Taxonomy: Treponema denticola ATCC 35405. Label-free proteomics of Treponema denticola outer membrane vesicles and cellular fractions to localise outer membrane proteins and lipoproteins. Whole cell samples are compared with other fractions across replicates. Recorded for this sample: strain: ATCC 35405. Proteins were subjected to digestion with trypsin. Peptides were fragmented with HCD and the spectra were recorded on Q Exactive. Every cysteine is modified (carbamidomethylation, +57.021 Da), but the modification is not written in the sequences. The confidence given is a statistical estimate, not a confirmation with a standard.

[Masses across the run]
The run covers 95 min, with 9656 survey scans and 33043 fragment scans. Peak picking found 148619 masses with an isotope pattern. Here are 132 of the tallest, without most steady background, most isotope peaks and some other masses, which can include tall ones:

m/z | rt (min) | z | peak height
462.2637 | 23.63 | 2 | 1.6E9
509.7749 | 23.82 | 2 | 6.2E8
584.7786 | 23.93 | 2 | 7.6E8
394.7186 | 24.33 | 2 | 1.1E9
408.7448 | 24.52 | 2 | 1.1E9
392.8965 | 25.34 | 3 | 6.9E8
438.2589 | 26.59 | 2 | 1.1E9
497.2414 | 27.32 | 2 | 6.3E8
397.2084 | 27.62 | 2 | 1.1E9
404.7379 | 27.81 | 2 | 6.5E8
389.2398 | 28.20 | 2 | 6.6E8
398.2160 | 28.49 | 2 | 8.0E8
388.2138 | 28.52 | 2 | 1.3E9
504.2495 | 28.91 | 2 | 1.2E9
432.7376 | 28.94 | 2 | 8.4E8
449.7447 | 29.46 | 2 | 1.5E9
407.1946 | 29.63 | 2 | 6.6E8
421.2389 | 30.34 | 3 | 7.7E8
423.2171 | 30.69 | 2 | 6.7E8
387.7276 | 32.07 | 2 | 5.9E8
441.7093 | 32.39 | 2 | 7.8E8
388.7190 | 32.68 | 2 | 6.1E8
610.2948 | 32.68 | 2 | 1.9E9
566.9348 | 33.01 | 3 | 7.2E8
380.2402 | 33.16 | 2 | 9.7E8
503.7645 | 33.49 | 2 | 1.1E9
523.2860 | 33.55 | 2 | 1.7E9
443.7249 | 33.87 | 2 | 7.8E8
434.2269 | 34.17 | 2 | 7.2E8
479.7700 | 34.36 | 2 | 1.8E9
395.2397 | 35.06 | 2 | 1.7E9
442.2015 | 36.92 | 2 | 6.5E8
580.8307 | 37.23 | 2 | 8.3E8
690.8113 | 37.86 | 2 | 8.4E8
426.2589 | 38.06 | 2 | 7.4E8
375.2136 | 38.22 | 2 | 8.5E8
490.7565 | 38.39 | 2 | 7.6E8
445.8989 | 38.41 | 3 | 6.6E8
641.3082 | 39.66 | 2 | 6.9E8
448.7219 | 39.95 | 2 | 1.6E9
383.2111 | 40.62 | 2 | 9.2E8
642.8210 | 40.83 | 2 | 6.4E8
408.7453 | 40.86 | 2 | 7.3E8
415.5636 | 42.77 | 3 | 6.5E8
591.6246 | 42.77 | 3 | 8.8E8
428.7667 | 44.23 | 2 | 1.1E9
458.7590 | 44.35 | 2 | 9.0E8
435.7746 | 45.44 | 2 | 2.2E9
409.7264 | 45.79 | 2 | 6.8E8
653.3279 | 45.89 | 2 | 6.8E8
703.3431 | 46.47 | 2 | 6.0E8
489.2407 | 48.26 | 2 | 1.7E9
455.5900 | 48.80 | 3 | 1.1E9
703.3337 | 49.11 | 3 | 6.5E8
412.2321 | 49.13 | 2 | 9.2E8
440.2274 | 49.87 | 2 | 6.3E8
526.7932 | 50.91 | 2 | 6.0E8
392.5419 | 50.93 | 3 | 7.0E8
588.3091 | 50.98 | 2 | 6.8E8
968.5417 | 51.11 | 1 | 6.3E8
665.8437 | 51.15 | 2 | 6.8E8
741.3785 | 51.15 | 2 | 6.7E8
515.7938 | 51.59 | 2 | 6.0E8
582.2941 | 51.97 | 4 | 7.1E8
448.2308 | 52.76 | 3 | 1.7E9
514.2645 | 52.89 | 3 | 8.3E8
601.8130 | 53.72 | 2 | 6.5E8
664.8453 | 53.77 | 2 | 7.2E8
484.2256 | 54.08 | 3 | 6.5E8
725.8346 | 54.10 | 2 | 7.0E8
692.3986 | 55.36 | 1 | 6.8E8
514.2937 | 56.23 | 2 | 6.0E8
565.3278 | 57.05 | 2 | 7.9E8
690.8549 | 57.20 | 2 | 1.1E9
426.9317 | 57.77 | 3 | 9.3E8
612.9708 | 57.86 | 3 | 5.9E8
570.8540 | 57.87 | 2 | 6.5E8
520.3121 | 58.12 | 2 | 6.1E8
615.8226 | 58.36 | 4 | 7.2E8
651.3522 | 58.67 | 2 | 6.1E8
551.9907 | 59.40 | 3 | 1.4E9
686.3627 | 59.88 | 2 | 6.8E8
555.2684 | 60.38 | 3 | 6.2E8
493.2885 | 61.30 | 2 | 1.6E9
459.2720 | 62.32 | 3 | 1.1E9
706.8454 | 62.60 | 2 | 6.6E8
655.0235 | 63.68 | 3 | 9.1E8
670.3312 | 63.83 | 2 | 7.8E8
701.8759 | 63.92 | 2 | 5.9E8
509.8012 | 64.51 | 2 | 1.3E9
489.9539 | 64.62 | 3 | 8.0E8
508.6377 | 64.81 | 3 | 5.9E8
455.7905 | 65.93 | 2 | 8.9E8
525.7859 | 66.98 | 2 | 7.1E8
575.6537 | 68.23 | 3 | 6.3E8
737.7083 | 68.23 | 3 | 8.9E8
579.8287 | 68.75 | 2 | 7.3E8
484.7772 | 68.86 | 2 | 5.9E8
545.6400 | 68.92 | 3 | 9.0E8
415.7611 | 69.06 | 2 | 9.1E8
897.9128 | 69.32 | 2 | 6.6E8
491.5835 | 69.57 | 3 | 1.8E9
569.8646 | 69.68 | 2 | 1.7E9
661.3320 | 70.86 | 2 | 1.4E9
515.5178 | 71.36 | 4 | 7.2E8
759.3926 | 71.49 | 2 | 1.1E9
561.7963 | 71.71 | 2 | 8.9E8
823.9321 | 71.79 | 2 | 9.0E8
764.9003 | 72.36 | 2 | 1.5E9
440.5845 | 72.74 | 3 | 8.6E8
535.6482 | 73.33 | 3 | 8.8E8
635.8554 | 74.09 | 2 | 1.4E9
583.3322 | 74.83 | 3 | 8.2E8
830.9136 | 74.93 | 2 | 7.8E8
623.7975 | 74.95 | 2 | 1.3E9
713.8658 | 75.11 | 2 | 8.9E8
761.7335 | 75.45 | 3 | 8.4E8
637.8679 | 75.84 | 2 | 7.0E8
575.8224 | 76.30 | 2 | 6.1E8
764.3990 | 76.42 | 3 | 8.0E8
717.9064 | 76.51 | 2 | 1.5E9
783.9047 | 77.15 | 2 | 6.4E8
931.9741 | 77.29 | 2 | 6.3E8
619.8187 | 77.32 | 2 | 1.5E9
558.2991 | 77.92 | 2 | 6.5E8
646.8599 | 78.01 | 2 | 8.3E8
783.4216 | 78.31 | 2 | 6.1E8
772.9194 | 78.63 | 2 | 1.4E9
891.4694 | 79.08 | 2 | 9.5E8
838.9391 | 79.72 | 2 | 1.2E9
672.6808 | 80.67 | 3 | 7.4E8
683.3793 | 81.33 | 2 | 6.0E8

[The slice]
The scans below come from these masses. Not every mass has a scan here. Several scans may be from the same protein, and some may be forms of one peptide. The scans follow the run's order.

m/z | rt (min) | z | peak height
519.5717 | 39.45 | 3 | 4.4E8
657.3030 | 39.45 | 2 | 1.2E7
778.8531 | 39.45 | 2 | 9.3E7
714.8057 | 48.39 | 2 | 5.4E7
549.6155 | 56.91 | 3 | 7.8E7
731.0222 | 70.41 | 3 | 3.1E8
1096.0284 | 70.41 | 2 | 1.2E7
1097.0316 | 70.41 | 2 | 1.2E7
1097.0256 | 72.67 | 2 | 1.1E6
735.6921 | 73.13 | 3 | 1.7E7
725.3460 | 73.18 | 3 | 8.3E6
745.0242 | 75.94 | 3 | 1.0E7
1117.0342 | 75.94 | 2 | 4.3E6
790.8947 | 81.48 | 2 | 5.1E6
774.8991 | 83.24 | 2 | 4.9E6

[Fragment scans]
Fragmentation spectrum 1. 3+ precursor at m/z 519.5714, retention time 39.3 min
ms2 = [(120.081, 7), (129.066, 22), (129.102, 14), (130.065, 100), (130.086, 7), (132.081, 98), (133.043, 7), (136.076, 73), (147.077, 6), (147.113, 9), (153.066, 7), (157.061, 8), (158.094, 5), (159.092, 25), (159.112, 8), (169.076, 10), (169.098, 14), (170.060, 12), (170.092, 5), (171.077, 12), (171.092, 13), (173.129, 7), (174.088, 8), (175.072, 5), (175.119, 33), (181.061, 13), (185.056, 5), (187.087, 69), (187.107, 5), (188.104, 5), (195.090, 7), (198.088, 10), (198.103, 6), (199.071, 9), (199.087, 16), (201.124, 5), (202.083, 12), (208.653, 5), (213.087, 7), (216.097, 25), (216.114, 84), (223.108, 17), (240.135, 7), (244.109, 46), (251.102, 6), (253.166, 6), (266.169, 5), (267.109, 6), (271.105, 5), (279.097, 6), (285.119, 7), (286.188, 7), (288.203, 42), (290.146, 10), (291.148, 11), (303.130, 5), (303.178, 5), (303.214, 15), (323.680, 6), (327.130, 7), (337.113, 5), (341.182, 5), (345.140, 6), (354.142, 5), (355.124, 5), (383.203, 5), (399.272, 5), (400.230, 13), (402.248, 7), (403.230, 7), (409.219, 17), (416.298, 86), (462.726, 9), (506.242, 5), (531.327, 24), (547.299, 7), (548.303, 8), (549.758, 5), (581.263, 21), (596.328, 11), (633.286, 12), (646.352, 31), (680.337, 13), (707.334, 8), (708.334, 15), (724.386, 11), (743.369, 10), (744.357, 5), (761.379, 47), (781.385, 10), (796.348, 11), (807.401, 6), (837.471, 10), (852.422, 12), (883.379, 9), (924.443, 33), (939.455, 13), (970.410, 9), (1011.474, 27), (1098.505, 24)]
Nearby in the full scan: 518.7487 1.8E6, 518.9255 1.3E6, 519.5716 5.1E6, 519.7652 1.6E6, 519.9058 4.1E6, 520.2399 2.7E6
Peak labels:
y1: 147.113
y2: 303.214
y3: 416.298
y3++: 208.653
y4: 531.327
y4++: 266.169
y5: 646.352
y5++: 323.680
y6: 761.379
y7: 924.443
y7++: 462.726
y8: 1011.474
y8++: 506.242
y9: 1098.505
y9++: 549.758
b2: 244.109
y1-H2O: 129.102
y1-NH3: 130.086
y2-NH3: 286.188
y3-NH3: 399.272
y6-H2O: 743.369
y6-NH3: 744.357
a2: 216.114
int. TNS-H2O: 285.119
int. TNS: 303.130
imm Y: 136.076
imm W: 159.092
Sequences that fit:
* GWTNSSYDDDIRK	confident, 99%
Protein: Peptide ABC transporter, peptide-binding protein OppA (oppA, Q73NT1)

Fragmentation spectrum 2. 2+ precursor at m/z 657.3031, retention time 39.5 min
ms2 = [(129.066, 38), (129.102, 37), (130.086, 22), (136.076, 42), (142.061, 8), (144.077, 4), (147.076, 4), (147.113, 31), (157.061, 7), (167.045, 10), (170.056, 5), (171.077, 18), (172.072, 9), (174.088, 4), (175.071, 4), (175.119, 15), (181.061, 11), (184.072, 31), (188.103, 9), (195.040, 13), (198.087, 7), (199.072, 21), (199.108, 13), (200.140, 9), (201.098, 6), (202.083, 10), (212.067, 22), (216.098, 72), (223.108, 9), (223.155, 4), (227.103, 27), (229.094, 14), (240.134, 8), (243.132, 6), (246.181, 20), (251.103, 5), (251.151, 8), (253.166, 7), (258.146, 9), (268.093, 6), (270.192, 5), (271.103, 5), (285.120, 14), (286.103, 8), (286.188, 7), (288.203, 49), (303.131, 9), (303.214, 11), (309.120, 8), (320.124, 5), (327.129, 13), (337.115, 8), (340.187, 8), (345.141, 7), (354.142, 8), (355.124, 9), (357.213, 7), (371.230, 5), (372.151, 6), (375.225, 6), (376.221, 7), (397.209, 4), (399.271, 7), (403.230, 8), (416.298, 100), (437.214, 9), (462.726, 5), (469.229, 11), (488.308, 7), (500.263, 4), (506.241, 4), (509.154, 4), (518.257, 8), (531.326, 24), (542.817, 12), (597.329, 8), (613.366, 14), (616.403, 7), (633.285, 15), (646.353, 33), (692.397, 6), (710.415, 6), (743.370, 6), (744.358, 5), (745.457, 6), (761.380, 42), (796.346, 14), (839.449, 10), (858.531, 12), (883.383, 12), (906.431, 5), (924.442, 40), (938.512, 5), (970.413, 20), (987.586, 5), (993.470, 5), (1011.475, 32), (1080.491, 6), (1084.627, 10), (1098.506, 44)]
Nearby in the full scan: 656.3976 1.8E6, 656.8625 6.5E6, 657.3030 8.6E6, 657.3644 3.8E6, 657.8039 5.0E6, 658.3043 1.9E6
Relative to scan 1, the neutral mass is about 243.10 Da lighter. The two peak together, so the shorter may have broken off the longer in the ion source. Recurring here: scan 1's y4, y5, y6, y7, y7++, y8, y8++ and y9.
Peak labels:
y1: 147.113
y2: 303.214
y3: 416.298
y4: 531.326
y5: 646.353
y6: 761.380
y7: 924.442
y7++: 462.726
y8: 1011.475
y8++: 506.241
y9: 1098.506
b2: 216.098
b3: 303.131
y1-H2O: 129.102
y1-NH3: 130.086
y2-NH3: 286.188
y3-NH3: 399.271
y6-H2O: 743.370
y6-NH3: 744.358
y7-H2O: 906.431
y8-H2O: 993.470
y9-H2O: 1080.491
b2-H2O: 198.087
b2-NH3: 199.072
b3-H2O: 285.120
b3-NH3: 286.103
b4-H2O: 372.151
a2: 188.103
int. SS-CO: 147.076
int. SS-H2O: 157.061
int. NS-CO: 174.088
int. SS: 175.071
int. NS-H2O: 184.072
int. NS: 202.083
int. SY-CO: 223.108
int. SY: 251.103
int. IR: 270.192
int. YDDD: 509.154
imm Y: 136.076
Sequences that fit:
* TNSSYDDDIRK	confident, 99%
Protein: Peptide ABC transporter, peptide-binding protein OppA (oppA, Q73NT1)

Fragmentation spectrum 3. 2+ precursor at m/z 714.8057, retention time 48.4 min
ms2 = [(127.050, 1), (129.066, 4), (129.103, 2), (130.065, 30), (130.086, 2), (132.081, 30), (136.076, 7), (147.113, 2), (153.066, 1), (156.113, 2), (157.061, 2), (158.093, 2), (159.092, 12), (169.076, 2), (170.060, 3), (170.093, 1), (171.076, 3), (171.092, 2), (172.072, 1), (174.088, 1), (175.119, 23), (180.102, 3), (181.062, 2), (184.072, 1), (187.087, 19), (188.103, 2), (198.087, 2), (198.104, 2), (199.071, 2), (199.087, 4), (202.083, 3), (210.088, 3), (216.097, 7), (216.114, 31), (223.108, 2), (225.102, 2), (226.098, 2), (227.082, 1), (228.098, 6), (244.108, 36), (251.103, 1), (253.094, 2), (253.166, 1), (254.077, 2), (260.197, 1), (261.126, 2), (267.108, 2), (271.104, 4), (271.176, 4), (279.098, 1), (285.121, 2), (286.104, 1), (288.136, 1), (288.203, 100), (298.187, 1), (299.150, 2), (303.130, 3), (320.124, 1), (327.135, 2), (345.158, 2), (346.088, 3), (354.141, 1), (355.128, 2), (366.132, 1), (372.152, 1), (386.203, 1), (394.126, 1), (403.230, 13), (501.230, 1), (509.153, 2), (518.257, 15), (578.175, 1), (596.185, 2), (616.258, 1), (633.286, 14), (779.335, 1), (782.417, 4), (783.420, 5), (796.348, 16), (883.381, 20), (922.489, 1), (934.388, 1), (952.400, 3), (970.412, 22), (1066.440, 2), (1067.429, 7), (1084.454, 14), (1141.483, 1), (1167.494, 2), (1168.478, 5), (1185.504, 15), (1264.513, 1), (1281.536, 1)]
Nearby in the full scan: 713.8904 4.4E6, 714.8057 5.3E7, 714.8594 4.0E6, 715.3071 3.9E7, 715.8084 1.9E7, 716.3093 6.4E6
Compared with scan 1, this peptide measures about 128.10 Da lighter. The peaks in common include scan 1's b2. Shifted by that mass: that scan's y2 to 175.119 (y1 here), y3 to 288.203 (y2 here), y4 to 403.230 (y3 here), y5 to 518.257 (y4 here), y6 to 633.286 (y5 here).
Peak labels:
y1: 175.119
y2: 288.203
y3: 403.230
y4: 518.257
y5: 633.286
y6: 796.348
y7: 883.381
y8: 970.412
y9: 1084.454
y10: 1185.504
b2: 244.108
b3: 345.158
y1-NH3: 158.093
y2-NH3: 271.176
y3-NH3: 386.203
y4-NH3: 501.230
y5-NH3: 616.258
y8-H2O: 952.400
y9-H2O: 1066.440
y9-NH3: 1067.429
y10-H2O: 1167.494
y10-NH3: 1168.478
b2-H2O: 226.098
a2: 216.114
int. NS-CO: 174.088
int. NS-H2O: 184.072
int. TN-CO: 188.103
int. TN-H2O: 198.087
int. NS: 202.083
int. TN: 216.097
int. SY-CO: 223.108
int. SY: 251.103
int. YD: 279.098
int. TNS-H2O: 285.121
int. WT: 288.136
int. TNS: 303.130
int. DDD: 346.088
int. SYD: 366.132
int. YDD: 394.126
int. YDDD: 509.153
imm Y: 136.076
imm W: 159.092
Sequences that fit:
* GWTNSSYDDDIR	confident, 99%
Protein: Peptide ABC transporter, peptide-binding protein OppA (oppA, Q73NT1)

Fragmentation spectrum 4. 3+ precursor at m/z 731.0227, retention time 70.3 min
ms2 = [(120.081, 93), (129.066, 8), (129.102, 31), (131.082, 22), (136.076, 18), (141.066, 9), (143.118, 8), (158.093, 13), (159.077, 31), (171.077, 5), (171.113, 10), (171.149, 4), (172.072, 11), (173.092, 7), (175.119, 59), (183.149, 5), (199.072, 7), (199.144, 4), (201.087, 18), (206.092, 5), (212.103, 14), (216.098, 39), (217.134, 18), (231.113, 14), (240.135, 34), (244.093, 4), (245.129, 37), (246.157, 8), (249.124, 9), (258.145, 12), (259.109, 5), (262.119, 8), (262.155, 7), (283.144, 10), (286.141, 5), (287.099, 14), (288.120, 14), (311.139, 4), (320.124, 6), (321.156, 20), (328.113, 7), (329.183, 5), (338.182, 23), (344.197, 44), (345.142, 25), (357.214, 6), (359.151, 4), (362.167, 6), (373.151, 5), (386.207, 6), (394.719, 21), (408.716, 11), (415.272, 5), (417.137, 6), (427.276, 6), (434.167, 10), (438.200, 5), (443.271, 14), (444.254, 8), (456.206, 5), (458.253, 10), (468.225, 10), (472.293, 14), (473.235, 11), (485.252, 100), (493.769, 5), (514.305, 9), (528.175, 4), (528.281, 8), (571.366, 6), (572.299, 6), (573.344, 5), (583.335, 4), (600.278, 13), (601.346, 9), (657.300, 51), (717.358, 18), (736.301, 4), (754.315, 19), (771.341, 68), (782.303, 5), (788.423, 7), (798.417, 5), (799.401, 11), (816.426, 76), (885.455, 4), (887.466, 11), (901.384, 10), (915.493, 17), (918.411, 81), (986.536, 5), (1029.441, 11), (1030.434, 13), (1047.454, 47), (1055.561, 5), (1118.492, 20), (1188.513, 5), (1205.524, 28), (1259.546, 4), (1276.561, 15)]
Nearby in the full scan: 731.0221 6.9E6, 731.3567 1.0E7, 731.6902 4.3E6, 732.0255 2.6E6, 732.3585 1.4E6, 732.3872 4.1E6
Peak labels:
y1: 175.119
y2: 338.182
y3: 485.252
y4: 600.278
y5: 657.300
y6: 771.341
y7: 918.411
y8: 1047.454
y9: 1118.492
y10: 1205.524
y11: 1276.561
b2: 216.098
b3: 345.142
b4: 473.235
b6: 717.358
b7: 816.426
b7++: 408.716
b8: 915.493
b8++: 458.253
b9: 986.536
b9++: 493.769
y1-NH3: 158.093
y2-NH3: 321.156
y3-NH3: 468.225
y6-NH3: 754.315
y7-NH3: 901.384
y8-H2O: 1029.441
y8-NH3: 1030.434
b2-NH3: 199.072
b3-NH3: 328.113
b4-NH3: 456.206
b7-H2O: 798.417
b7-NH3: 799.401
b10-H2O: 1055.561
b10-H2O++: 528.281
int. AS-CO: 131.082
int. AS-H2O: 141.066
int. VA-CO: 143.118
int. AS: 159.077
int. VA: 171.113
int. VV-CO: 171.149
int. NG: 172.072
int. AE-CO: 173.092
int. VV: 199.144
int. AE: 201.087
int. PF-CO: 217.134
int. EK-H2O: 240.135
int. NE: 244.093
int. PF: 245.129
int. EK: 258.145
int. FN: 262.119
int. FY-CO: 283.144
int. NGD: 287.099
int. SAE: 288.120
int. FY: 311.139
int. GDF: 320.124
int. VASA: 329.183
int. PFV: 344.197
int. VVAS: 357.214
int. FNGD: 434.167
int. KPFV: 472.293
int. PFVVA: 514.305
imm F: 120.081
imm Y: 136.076
Sequences that fit:
* TNEKPFVVASAEFNGDFYR	confident, 99%
Protein: Peptide ABC transporter, peptide-binding protein OppA (oppA, Q73NT1)

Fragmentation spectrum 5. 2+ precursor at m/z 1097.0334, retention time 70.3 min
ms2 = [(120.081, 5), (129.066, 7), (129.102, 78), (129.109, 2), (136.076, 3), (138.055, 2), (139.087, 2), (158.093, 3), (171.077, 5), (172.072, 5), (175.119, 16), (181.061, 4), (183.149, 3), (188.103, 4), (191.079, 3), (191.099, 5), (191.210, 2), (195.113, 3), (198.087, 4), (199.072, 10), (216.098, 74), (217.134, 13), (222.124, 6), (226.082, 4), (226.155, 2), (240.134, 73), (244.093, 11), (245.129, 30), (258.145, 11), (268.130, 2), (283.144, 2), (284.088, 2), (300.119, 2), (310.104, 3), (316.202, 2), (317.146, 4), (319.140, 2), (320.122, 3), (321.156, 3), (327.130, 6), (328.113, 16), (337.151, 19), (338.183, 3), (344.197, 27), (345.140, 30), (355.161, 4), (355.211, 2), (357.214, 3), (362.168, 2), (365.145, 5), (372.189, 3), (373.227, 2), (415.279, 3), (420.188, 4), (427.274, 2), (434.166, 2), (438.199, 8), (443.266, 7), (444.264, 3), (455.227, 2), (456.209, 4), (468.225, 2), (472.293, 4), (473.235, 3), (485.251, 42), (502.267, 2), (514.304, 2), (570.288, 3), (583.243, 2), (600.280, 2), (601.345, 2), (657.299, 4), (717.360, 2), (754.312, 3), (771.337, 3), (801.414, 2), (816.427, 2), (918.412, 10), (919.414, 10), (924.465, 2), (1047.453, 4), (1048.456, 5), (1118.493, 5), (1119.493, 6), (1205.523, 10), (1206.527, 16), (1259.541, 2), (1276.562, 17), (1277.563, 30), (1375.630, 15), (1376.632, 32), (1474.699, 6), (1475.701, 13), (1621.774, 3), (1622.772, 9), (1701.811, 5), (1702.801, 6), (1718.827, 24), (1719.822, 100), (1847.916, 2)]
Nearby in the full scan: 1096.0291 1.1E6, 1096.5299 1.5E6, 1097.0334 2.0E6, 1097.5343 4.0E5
Peak labels:
y1: 175.119
y2: 338.183
y3: 485.251
y4: 600.280
y5: 657.299
y6: 771.337
y7: 918.412
y8: 1047.453
y9: 1118.493
y10: 1205.523
y11: 1276.562
y12: 1375.630
y13: 1474.699
y14: 1621.774
y15: 1718.827
b2: 216.098
b3: 345.140
b4: 473.235
b5: 570.288
b6: 717.360
b7: 816.427
y1-NH3: 158.093
y2-NH3: 321.156
y3-NH3: 468.225
y6-NH3: 754.312
y11-NH3: 1259.541
b2-H2O: 198.087
b2-NH3: 199.072
b3-H2O: 327.130
b3-NH3: 328.113
b4-H2O: 455.227
b4-NH3: 456.209
a2: 188.103
a3: 317.146
int. VAS-H2O: 240.134
int. VAS: 258.145
int. FNG: 319.140
int. GDF: 320.122
int. PFV: 344.197
int. VVAS: 357.214
int. NEK: 372.189
int. KPF: 373.227
int. FNGD: 434.166
int. PFVV: 443.266
int. KPFV: 472.293
int. EKPF: 502.267
int. PFVVA: 514.304
imm F: 120.081
imm Y: 136.076
y7 iso1: 919.414
y8 iso1: 1048.456
y9 iso1: 1119.493
y10 iso1: 1206.527
y11 iso1: 1277.563
y12 iso1: 1376.632
y13 iso1: 1475.701
y14 iso1: 1622.772
y15 iso1: 1719.822
Sequences that fit:
* TNEKPFVVASAEFNGDFYR selected as M+2	confident, 99%
Protein: Peptide ABC transporter, peptide-binding protein OppA (oppA, Q73NT1)

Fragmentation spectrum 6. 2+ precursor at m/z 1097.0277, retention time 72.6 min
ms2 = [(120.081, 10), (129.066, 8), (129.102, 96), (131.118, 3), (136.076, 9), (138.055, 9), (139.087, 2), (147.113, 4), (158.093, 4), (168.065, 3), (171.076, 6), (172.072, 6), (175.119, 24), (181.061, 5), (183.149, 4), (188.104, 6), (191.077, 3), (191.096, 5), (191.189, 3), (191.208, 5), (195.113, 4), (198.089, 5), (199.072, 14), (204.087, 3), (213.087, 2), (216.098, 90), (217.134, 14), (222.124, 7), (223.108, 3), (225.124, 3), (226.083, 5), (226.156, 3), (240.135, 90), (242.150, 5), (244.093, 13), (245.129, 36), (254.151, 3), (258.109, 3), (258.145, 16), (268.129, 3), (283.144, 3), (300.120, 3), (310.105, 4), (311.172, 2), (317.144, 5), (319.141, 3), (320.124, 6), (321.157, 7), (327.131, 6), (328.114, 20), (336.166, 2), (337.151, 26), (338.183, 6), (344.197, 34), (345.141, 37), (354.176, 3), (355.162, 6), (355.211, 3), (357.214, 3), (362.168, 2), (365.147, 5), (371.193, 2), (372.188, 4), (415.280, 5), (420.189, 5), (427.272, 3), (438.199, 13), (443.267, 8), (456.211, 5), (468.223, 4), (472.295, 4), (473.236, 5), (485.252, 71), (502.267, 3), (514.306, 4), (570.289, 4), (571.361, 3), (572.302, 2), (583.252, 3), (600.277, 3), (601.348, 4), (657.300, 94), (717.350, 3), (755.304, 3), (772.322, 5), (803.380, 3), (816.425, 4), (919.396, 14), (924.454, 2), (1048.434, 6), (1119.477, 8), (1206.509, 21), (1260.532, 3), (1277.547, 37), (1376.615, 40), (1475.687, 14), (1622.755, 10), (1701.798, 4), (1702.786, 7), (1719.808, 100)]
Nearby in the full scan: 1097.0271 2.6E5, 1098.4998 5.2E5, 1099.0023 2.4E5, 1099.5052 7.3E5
Peak labels:
y1: 175.119
y2: 338.183
y3: 485.252
y4: 600.277
y5: 657.300
y6: 772.322
y7: 919.396
y8: 1048.434
y9: 1119.477
y10: 1206.509
y11: 1277.547
y12: 1376.615
y13: 1475.687
y14: 1622.755
y15: 1719.808
y16++: 924.454
b2: 216.098
b3: 345.141
b4: 473.236
b5: 570.289
b7: 816.425
y1-NH3: 158.093
y2-NH3: 321.157
y3-NH3: 468.223
y4-NH3: 583.252
y6-NH3: 755.304
y15-H2O: 1701.798
y15-NH3: 1702.786
b2-H2O: 198.089
b2-NH3: 199.072
b3-H2O: 327.131
b3-NH3: 328.114
b4-NH3: 456.211
a2: 188.104
a3: 317.144
int. PF-CO: 217.134
int. NE-H2O: 226.083
int. KP: 226.156
int. EK-H2O: 240.135
int. NE: 244.093
int. PF: 245.129
int. EK: 258.145
int. FN[Deamidated]G: 320.124
int. PFV: 344.197
int. NEK-H2O: 354.176
int. VVAS: 357.214
int. NEK: 372.188
int. PFVV: 443.267
int. KPFV: 472.295
int. EKPF: 502.267
int. PFVVA: 514.306
imm F: 120.081
imm Y: 136.076
Sequences that fit:
* TNEKPFVVASAEFN[Deamidated]GDFYR selected as M+1	fairly confident, 90%
Protein: Peptide ABC transporter, peptide-binding protein OppA (oppA, Q73NT1)

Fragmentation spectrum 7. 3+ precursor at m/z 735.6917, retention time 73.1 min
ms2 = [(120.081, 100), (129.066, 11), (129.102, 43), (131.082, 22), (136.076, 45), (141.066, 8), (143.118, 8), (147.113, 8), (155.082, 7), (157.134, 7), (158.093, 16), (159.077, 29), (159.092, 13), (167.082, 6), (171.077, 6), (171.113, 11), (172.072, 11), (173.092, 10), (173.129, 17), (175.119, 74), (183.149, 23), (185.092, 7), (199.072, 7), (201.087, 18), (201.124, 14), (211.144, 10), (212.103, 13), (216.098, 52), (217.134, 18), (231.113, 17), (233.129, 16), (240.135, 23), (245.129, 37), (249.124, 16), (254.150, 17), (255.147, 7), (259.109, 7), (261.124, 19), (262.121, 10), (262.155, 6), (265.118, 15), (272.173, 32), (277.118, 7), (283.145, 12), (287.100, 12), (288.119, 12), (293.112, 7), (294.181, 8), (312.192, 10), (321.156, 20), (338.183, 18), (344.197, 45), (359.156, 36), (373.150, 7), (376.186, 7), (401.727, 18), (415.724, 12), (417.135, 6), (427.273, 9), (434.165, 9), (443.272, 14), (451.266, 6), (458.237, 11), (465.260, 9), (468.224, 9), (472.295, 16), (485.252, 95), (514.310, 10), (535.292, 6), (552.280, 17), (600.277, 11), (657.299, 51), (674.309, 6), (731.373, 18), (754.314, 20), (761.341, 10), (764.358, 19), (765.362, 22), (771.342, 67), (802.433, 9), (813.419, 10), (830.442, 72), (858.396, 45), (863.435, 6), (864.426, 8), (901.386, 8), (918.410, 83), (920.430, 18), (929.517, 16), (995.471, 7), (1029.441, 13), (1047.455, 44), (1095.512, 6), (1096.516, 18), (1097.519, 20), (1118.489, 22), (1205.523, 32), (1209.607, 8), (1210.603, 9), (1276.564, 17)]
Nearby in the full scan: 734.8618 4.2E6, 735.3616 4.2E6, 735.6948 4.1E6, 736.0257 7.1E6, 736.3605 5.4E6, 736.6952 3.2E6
Against scan 4, this peptide measures about 14.01 Da heavier. Shared peaks include scan 4's y4, y5, y6, y7, y8, y9, y10 and y11. Moved by the same mass, divided by the ion's charge: that scan's b3 to 359.156, b6 to 731.373, b7 to 830.442, b7++ to 415.724, b8 to 929.517.
Peak labels:
y1: 175.119
y2: 338.183
y3: 485.252
y4: 600.277
y5: 657.299
y6: 771.342
y7: 918.410
y8: 1047.455
y9: 1118.489
y10: 1205.523
y11: 1276.564
b2: 216.098
b3: 359.156
b6: 731.373
b7: 830.442
b7++: 415.724
b8: 929.517
b8++: 465.260
y1-NH3: 158.093
y2-NH3: 321.156
y3-NH3: 468.224
y6-NH3: 754.314
y7-NH3: 901.386
y8-H2O: 1029.441
b2-NH3: 199.072
b7-NH3: 813.419
b10-H2O++: 535.292
int. AS-CO: 131.082
int. AS-H2O: 141.066
int. VA-CO: 143.118
int. AS: 159.077
int. VA: 171.113
int. NG: 172.072
int. AE-CO: 173.092
int. AE: 201.087
int. PF-CO: 217.134
int. PF: 245.129
int. EF-CO: 249.124
int. EF-H2O: 259.109
int. EF: 277.118
int. NGD: 287.100
int. SAE: 288.119
int. PFV: 344.197
int. FNGD: 434.165
int. KPFV: 472.295
imm F: 120.081
imm Y: 136.076
Sequences that fit:
* TNE[Methyl]KPFVVASAEFNGDFYR	fairly confident, 90%
Protein: Peptide ABC transporter, peptide-binding protein OppA (oppA, Q73NT1)

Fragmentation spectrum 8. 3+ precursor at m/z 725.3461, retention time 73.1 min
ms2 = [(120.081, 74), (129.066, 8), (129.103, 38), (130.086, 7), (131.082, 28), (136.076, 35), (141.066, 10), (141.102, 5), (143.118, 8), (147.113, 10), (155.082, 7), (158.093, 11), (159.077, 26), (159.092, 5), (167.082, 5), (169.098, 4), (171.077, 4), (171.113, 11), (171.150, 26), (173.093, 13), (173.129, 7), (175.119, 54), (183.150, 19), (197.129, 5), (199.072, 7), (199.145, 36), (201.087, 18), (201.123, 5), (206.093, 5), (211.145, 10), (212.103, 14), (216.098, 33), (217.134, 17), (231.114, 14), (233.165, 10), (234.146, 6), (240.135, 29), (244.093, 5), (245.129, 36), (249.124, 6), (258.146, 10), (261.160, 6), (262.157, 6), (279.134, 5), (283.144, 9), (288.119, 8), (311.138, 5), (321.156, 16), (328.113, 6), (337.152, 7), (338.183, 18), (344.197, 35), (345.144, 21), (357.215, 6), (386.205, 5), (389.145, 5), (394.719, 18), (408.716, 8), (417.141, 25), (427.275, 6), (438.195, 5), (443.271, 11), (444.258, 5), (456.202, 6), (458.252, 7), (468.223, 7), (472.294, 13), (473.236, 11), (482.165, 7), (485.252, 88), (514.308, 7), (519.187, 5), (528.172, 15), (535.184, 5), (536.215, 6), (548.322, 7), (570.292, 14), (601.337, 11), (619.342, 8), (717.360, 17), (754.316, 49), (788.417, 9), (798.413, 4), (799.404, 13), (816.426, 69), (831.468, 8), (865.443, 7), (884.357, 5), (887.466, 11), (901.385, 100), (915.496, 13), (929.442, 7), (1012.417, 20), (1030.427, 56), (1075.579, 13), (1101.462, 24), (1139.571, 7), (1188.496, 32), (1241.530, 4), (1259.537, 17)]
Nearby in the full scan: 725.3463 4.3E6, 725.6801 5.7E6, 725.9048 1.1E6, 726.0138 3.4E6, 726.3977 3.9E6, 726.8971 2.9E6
Against scan 4, this peptide measures about 17.03 Da lighter. Recurring here: that scan's b6, b7, b7++, b8, b8++, y1, y2 and y3. Shifted by that mass: scan 4's y6 to 754.316, y7 to 901.385, y8 to 1030.427, y9 to 1101.462, y10 to 1188.496.
Peak labels:
y1: 175.119
y2: 338.183
y3: 485.252
y6: 754.316
y7: 901.385
y8: 1030.427
y9: 1101.462
y10: 1188.496
y11: 1259.537
b2: 216.098
b3: 345.144
b4: 473.236
b5: 570.292
b6: 717.360
b7: 816.426
b7++: 408.716
b8: 915.496
b8++: 458.252
y1-NH3: 158.093
y2-NH3: 321.156
y3-NH3: 468.223
y7-NH3: 884.357
y8-H2O: 1012.417
y11-H2O: 1241.530
b2-NH3: 199.072
b3-NH3: 328.113
b7-H2O: 798.413
b7-NH3: 799.404
int. AS-CO: 131.082
int. AS-H2O: 141.066
int. VA-CO: 143.118
int. AS: 159.077
int. VA: 171.113
int. VV-CO: 171.150
int. AE-CO: 173.093
int. VV: 199.145
int. AE: 201.087
int. PF-CO: 217.134
int. EK-H2O: 240.135
int. NE: 244.093
int. PF: 245.129
int. EK: 258.146
int. FY-CO: 283.144
int. SAE: 288.119
int. FY: 311.138
int. PFV: 344.197
int. VVAS: 357.215
int. FN[Ammonia-loss]GD: 417.141
int. KPFV: 472.294
int. PFVVAS: 601.337
imm F: 120.081
imm Y: 136.076
Sequences that fit:
* TNEKPFVVASAEFN[Ammonia-loss]GDFYR	leaning, 70%
Protein: Peptide ABC transporter, peptide-binding protein OppA (oppA, Q73NT1), if the peptide is right

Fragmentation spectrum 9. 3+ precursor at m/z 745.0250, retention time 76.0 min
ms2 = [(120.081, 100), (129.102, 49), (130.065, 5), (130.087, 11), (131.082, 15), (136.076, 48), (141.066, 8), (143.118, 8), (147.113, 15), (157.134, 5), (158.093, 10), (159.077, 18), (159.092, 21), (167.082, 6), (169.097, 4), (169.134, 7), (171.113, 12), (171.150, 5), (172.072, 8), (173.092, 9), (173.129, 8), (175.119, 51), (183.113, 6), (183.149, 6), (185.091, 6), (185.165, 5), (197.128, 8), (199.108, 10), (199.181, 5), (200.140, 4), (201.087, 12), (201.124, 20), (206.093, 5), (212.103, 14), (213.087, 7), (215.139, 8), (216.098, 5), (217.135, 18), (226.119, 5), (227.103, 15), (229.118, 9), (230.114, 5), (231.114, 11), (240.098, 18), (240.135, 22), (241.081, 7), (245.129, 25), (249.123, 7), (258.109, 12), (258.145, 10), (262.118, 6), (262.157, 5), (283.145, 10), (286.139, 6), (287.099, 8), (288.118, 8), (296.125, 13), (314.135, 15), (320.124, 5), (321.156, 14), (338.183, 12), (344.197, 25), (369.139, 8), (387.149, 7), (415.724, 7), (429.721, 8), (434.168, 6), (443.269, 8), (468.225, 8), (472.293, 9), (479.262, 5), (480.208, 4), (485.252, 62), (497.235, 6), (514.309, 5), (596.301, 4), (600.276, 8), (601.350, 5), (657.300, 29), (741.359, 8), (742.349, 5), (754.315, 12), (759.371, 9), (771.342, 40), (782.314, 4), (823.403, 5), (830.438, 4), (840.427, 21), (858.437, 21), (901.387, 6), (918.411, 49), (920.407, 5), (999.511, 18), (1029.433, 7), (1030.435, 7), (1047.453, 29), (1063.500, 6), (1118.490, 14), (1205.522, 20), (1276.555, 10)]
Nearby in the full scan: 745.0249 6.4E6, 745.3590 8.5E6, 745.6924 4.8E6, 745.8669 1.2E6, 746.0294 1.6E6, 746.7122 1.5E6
Compared with scan 4, the neutral mass is about 42.01 Da heavier. Shared peaks include scan 4's y4, y5, y6, y7, y8, y9, y10 and y11. Moved by the same mass, divided by the ion's charge: scan 4's b2 to 258.109, b3 to 387.149, b6 to 759.371, b7 to 858.437, b7++ to 429.721.
Peak labels:
y1: 175.119
y2: 338.183
y3: 485.252
y4: 600.276
y5: 657.300
y6: 771.342
y7: 918.411
y8: 1047.453
y9: 1118.490
y10: 1205.522
y11: 1276.555
b2: 258.109
b3: 387.149
b6: 759.371
b7: 858.437
b7++: 429.721
y1-NH3: 158.093
y2-NH3: 321.156
y3-NH3: 468.225
y6-NH3: 754.315
y7-NH3: 901.387
y8-NH3: 1030.435
b2-H2O: 240.098
b2-NH3: 241.081
b3-H2O: 369.139
b4-H2O: 497.235
b4-H2O++: 249.123
b6-H2O: 741.359
b7-H2O: 840.427
a2: 230.114
a7: 830.438
int. AS-CO: 131.082
int. AS-H2O: 141.066
int. VA-CO: 143.118
int. AS: 159.077
int. VA: 171.113
int. NG: 172.072
int. AE-CO: 173.092
int. AE: 201.087
int. PF-CO: 217.135
int. EK-H2O: 240.135
int. PF: 245.129
int. EK: 258.145
int. FN: 262.118
int. NGD: 287.099
int. SAE: 288.118
int. GDF: 320.124
int. PFV: 344.197
int. FNGD: 434.168
int. KPFV: 472.293
imm F: 120.081
imm Y: 136.076
Sequences that fit:
* [Acetyl]-TNEKPFVVASAEFNGDFYR	fairly confident, 90%
Protein: Peptide ABC transporter, peptide-binding protein OppA (oppA, Q73NT1)

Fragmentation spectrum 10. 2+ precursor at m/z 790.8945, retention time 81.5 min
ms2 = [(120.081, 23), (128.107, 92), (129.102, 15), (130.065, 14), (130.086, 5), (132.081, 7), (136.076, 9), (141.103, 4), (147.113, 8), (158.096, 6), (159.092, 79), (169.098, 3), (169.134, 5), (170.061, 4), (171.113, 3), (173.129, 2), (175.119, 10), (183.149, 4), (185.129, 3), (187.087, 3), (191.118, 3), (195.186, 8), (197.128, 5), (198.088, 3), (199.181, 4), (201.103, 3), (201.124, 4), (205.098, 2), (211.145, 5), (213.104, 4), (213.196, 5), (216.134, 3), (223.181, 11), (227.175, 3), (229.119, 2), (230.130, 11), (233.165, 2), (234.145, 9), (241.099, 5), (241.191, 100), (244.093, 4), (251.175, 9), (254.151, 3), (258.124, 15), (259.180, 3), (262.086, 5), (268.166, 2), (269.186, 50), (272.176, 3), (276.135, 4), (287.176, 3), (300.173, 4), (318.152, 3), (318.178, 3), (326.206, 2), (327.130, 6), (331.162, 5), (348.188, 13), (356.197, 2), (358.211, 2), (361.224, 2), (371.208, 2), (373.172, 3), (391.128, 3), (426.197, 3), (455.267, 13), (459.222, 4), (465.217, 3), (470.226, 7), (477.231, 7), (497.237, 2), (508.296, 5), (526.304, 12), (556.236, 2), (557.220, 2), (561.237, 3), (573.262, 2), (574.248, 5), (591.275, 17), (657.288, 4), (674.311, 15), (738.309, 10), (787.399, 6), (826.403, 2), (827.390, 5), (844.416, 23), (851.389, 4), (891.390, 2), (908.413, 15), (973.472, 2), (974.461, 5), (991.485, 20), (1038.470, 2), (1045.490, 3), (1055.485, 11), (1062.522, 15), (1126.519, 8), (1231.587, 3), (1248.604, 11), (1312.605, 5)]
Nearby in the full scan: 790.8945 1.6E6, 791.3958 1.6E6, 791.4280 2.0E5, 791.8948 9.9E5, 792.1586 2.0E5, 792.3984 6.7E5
Peak labels:
y1: 147.113
y2: 234.145
y3: 348.188
y4: 477.231
y5: 591.275
y6: 738.309
y7: 851.389
y7++: 426.197
y8: 908.413
y9: 1055.485
y10: 1126.519
y11: 1312.605
b2: 269.186
b3: 455.267
b4: 526.304
y1-H2O: 129.102
y1-NH3: 130.086
y2-H2O: 216.134
y3-NH3: 331.162
y4-H2O: 459.222
y5-H2O: 573.262
y5-NH3: 574.248
y6-CH4SO: 674.311
y7-CH4SO: 787.399
y8-CH4SO: 844.416
y8-NH3: 891.390
y9-CH4SO: 991.485
y10-CH4SO: 1062.522
y11-CH4SO: 1248.604
b2-H2O: 251.175
b4-H2O: 508.296
a1: 128.107
a2: 241.191
int. GL: 171.113
int. FG: 205.098
int. WA-CO: 230.130
int. NE: 244.093
int. WA: 258.124
int. M[Oxidation]N: 262.086
int. IW-CO: 272.176
int. AFG: 276.135
int. IW: 300.173
int. IWA: 371.208
int. M[Oxidation]NE: 391.128
int. FGLM[Oxidation]: 465.217
imm F: 120.081
imm W: 159.092
Sequences that fit:
* [Acetyl]-LIWAFGLM[Oxidation]NENSK	fairly confident, 85%
Protein: Peptide ABC transporter, peptide-binding protein OppA (oppA, Q73NT1)

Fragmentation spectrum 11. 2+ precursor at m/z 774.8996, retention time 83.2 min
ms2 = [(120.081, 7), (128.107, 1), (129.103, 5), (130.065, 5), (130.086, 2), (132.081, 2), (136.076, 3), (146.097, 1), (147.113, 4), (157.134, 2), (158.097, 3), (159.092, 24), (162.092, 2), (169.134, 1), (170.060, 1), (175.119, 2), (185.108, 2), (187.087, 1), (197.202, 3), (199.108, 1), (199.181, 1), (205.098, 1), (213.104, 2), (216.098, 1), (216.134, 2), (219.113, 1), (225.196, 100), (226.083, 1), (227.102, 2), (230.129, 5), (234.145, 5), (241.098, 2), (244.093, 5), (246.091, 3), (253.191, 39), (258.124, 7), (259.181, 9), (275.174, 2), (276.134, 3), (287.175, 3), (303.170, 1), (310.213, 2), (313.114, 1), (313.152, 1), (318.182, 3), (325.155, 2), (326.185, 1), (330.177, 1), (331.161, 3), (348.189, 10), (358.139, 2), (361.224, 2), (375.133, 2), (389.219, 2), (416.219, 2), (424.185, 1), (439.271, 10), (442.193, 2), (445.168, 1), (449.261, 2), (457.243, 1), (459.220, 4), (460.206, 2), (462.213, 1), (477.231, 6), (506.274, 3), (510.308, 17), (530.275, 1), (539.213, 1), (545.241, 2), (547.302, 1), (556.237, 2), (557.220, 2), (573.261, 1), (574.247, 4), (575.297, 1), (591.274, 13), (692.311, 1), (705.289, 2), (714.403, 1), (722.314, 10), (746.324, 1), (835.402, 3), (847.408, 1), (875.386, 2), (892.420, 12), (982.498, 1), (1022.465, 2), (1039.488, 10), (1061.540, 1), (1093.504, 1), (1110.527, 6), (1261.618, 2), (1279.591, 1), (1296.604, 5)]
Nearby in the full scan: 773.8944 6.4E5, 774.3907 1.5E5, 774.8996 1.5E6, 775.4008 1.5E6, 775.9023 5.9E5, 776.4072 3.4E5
Relative to scan 10, the neutral mass is about 31.99 Da lighter. The peaks in common include that scan's y1, y2, y3, y4 and y5.
Peak labels:
y1: 147.113
y2: 234.145
y3: 348.189
y4: 477.231
y5: 591.274
y6: 722.314
y7: 835.402
y8: 892.420
y9: 1039.488
y10: 1110.527
y11: 1296.604
b2: 253.191
b3: 439.271
b4: 510.308
b6: 714.403
y1-H2O: 129.103
y1-NH3: 130.086
y2-H2O: 216.134
y3-H2O: 330.177
y3-NH3: 331.161
y4-H2O: 459.220
y4-NH3: 460.206
y5-H2O: 573.261
y5-NH3: 574.247
y6-NH3: 705.289
y8-NH3: 875.386
y9-NH3: 1022.465
y10-NH3: 1093.504
y11-NH3: 1279.591
a2: 225.196
int. FG: 205.098
int. NE-CO: 216.098
int. AF: 219.113
int. NE-H2O: 226.083
int. WA-CO: 230.129
int. NE: 244.093
int. MN: 246.091
int. WA: 258.124
int. AFG: 276.134
int. FGL: 318.182
int. NEN: 358.139
int. MNE: 375.133
int. AFGL: 389.219
int. NENS: 445.168
int. WAFG: 462.213
imm F: 120.081
imm W: 159.092
Sequences that fit:
* [Delta:H(2)C(2)]-LIWAFGLMNENSK	fairly confident, 90%
Protein: Peptide ABC transporter, peptide-binding protein OppA (oppA, Q73NT1)

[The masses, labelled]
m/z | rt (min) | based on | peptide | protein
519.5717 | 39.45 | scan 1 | GWTNSSYDDDIRK | oppA
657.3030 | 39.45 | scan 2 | TNSSYDDDIRK | oppA
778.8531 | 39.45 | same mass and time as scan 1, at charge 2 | GWTNSSYDDDIRK | oppA
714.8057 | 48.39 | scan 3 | GWTNSSYDDDIR | oppA
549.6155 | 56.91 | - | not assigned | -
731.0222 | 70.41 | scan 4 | TNEKPFVVASAEFNGDFYR | oppA
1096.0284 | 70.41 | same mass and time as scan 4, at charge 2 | TNEKPFVVASAEFNGDFYR | oppA
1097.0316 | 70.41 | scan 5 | TNEKPFVVASAEFNGDFYR selected as M+2 | oppA
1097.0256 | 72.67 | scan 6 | TNEKPFVVASAEFN[Deamidated]GDFYR selected as M+1 | oppA
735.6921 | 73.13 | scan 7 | TNE[Methyl]KPFVVASAEFNGDFYR | oppA
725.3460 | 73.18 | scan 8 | TNEKPFVVASAEFN[Ammonia-loss]GDFYR (uncertain) | oppA, if the peptide is right
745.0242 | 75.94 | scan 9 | [Acetyl]-TNEKPFVVASAEFNGDFYR | oppA
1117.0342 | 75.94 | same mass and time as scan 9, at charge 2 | [Acetyl]-TNEKPFVVASAEFNGDFYR | oppA
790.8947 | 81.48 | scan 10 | [Acetyl]-LIWAFGLM[Oxidation]NENSK | oppA
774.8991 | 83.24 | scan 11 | [Delta:H(2)C(2)]-LIWAFGLMNENSK | oppA

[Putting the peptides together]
- Scans 1, 2, 3, 4, 5, 6, 7, 9, 10 and 11: 5 peptides of Peptide ABC transporter, peptide-binding protein OppA (oppA, Q73NT1). These scans cover residues 29-73 of its 591 residues. Scan 8 may belong here too.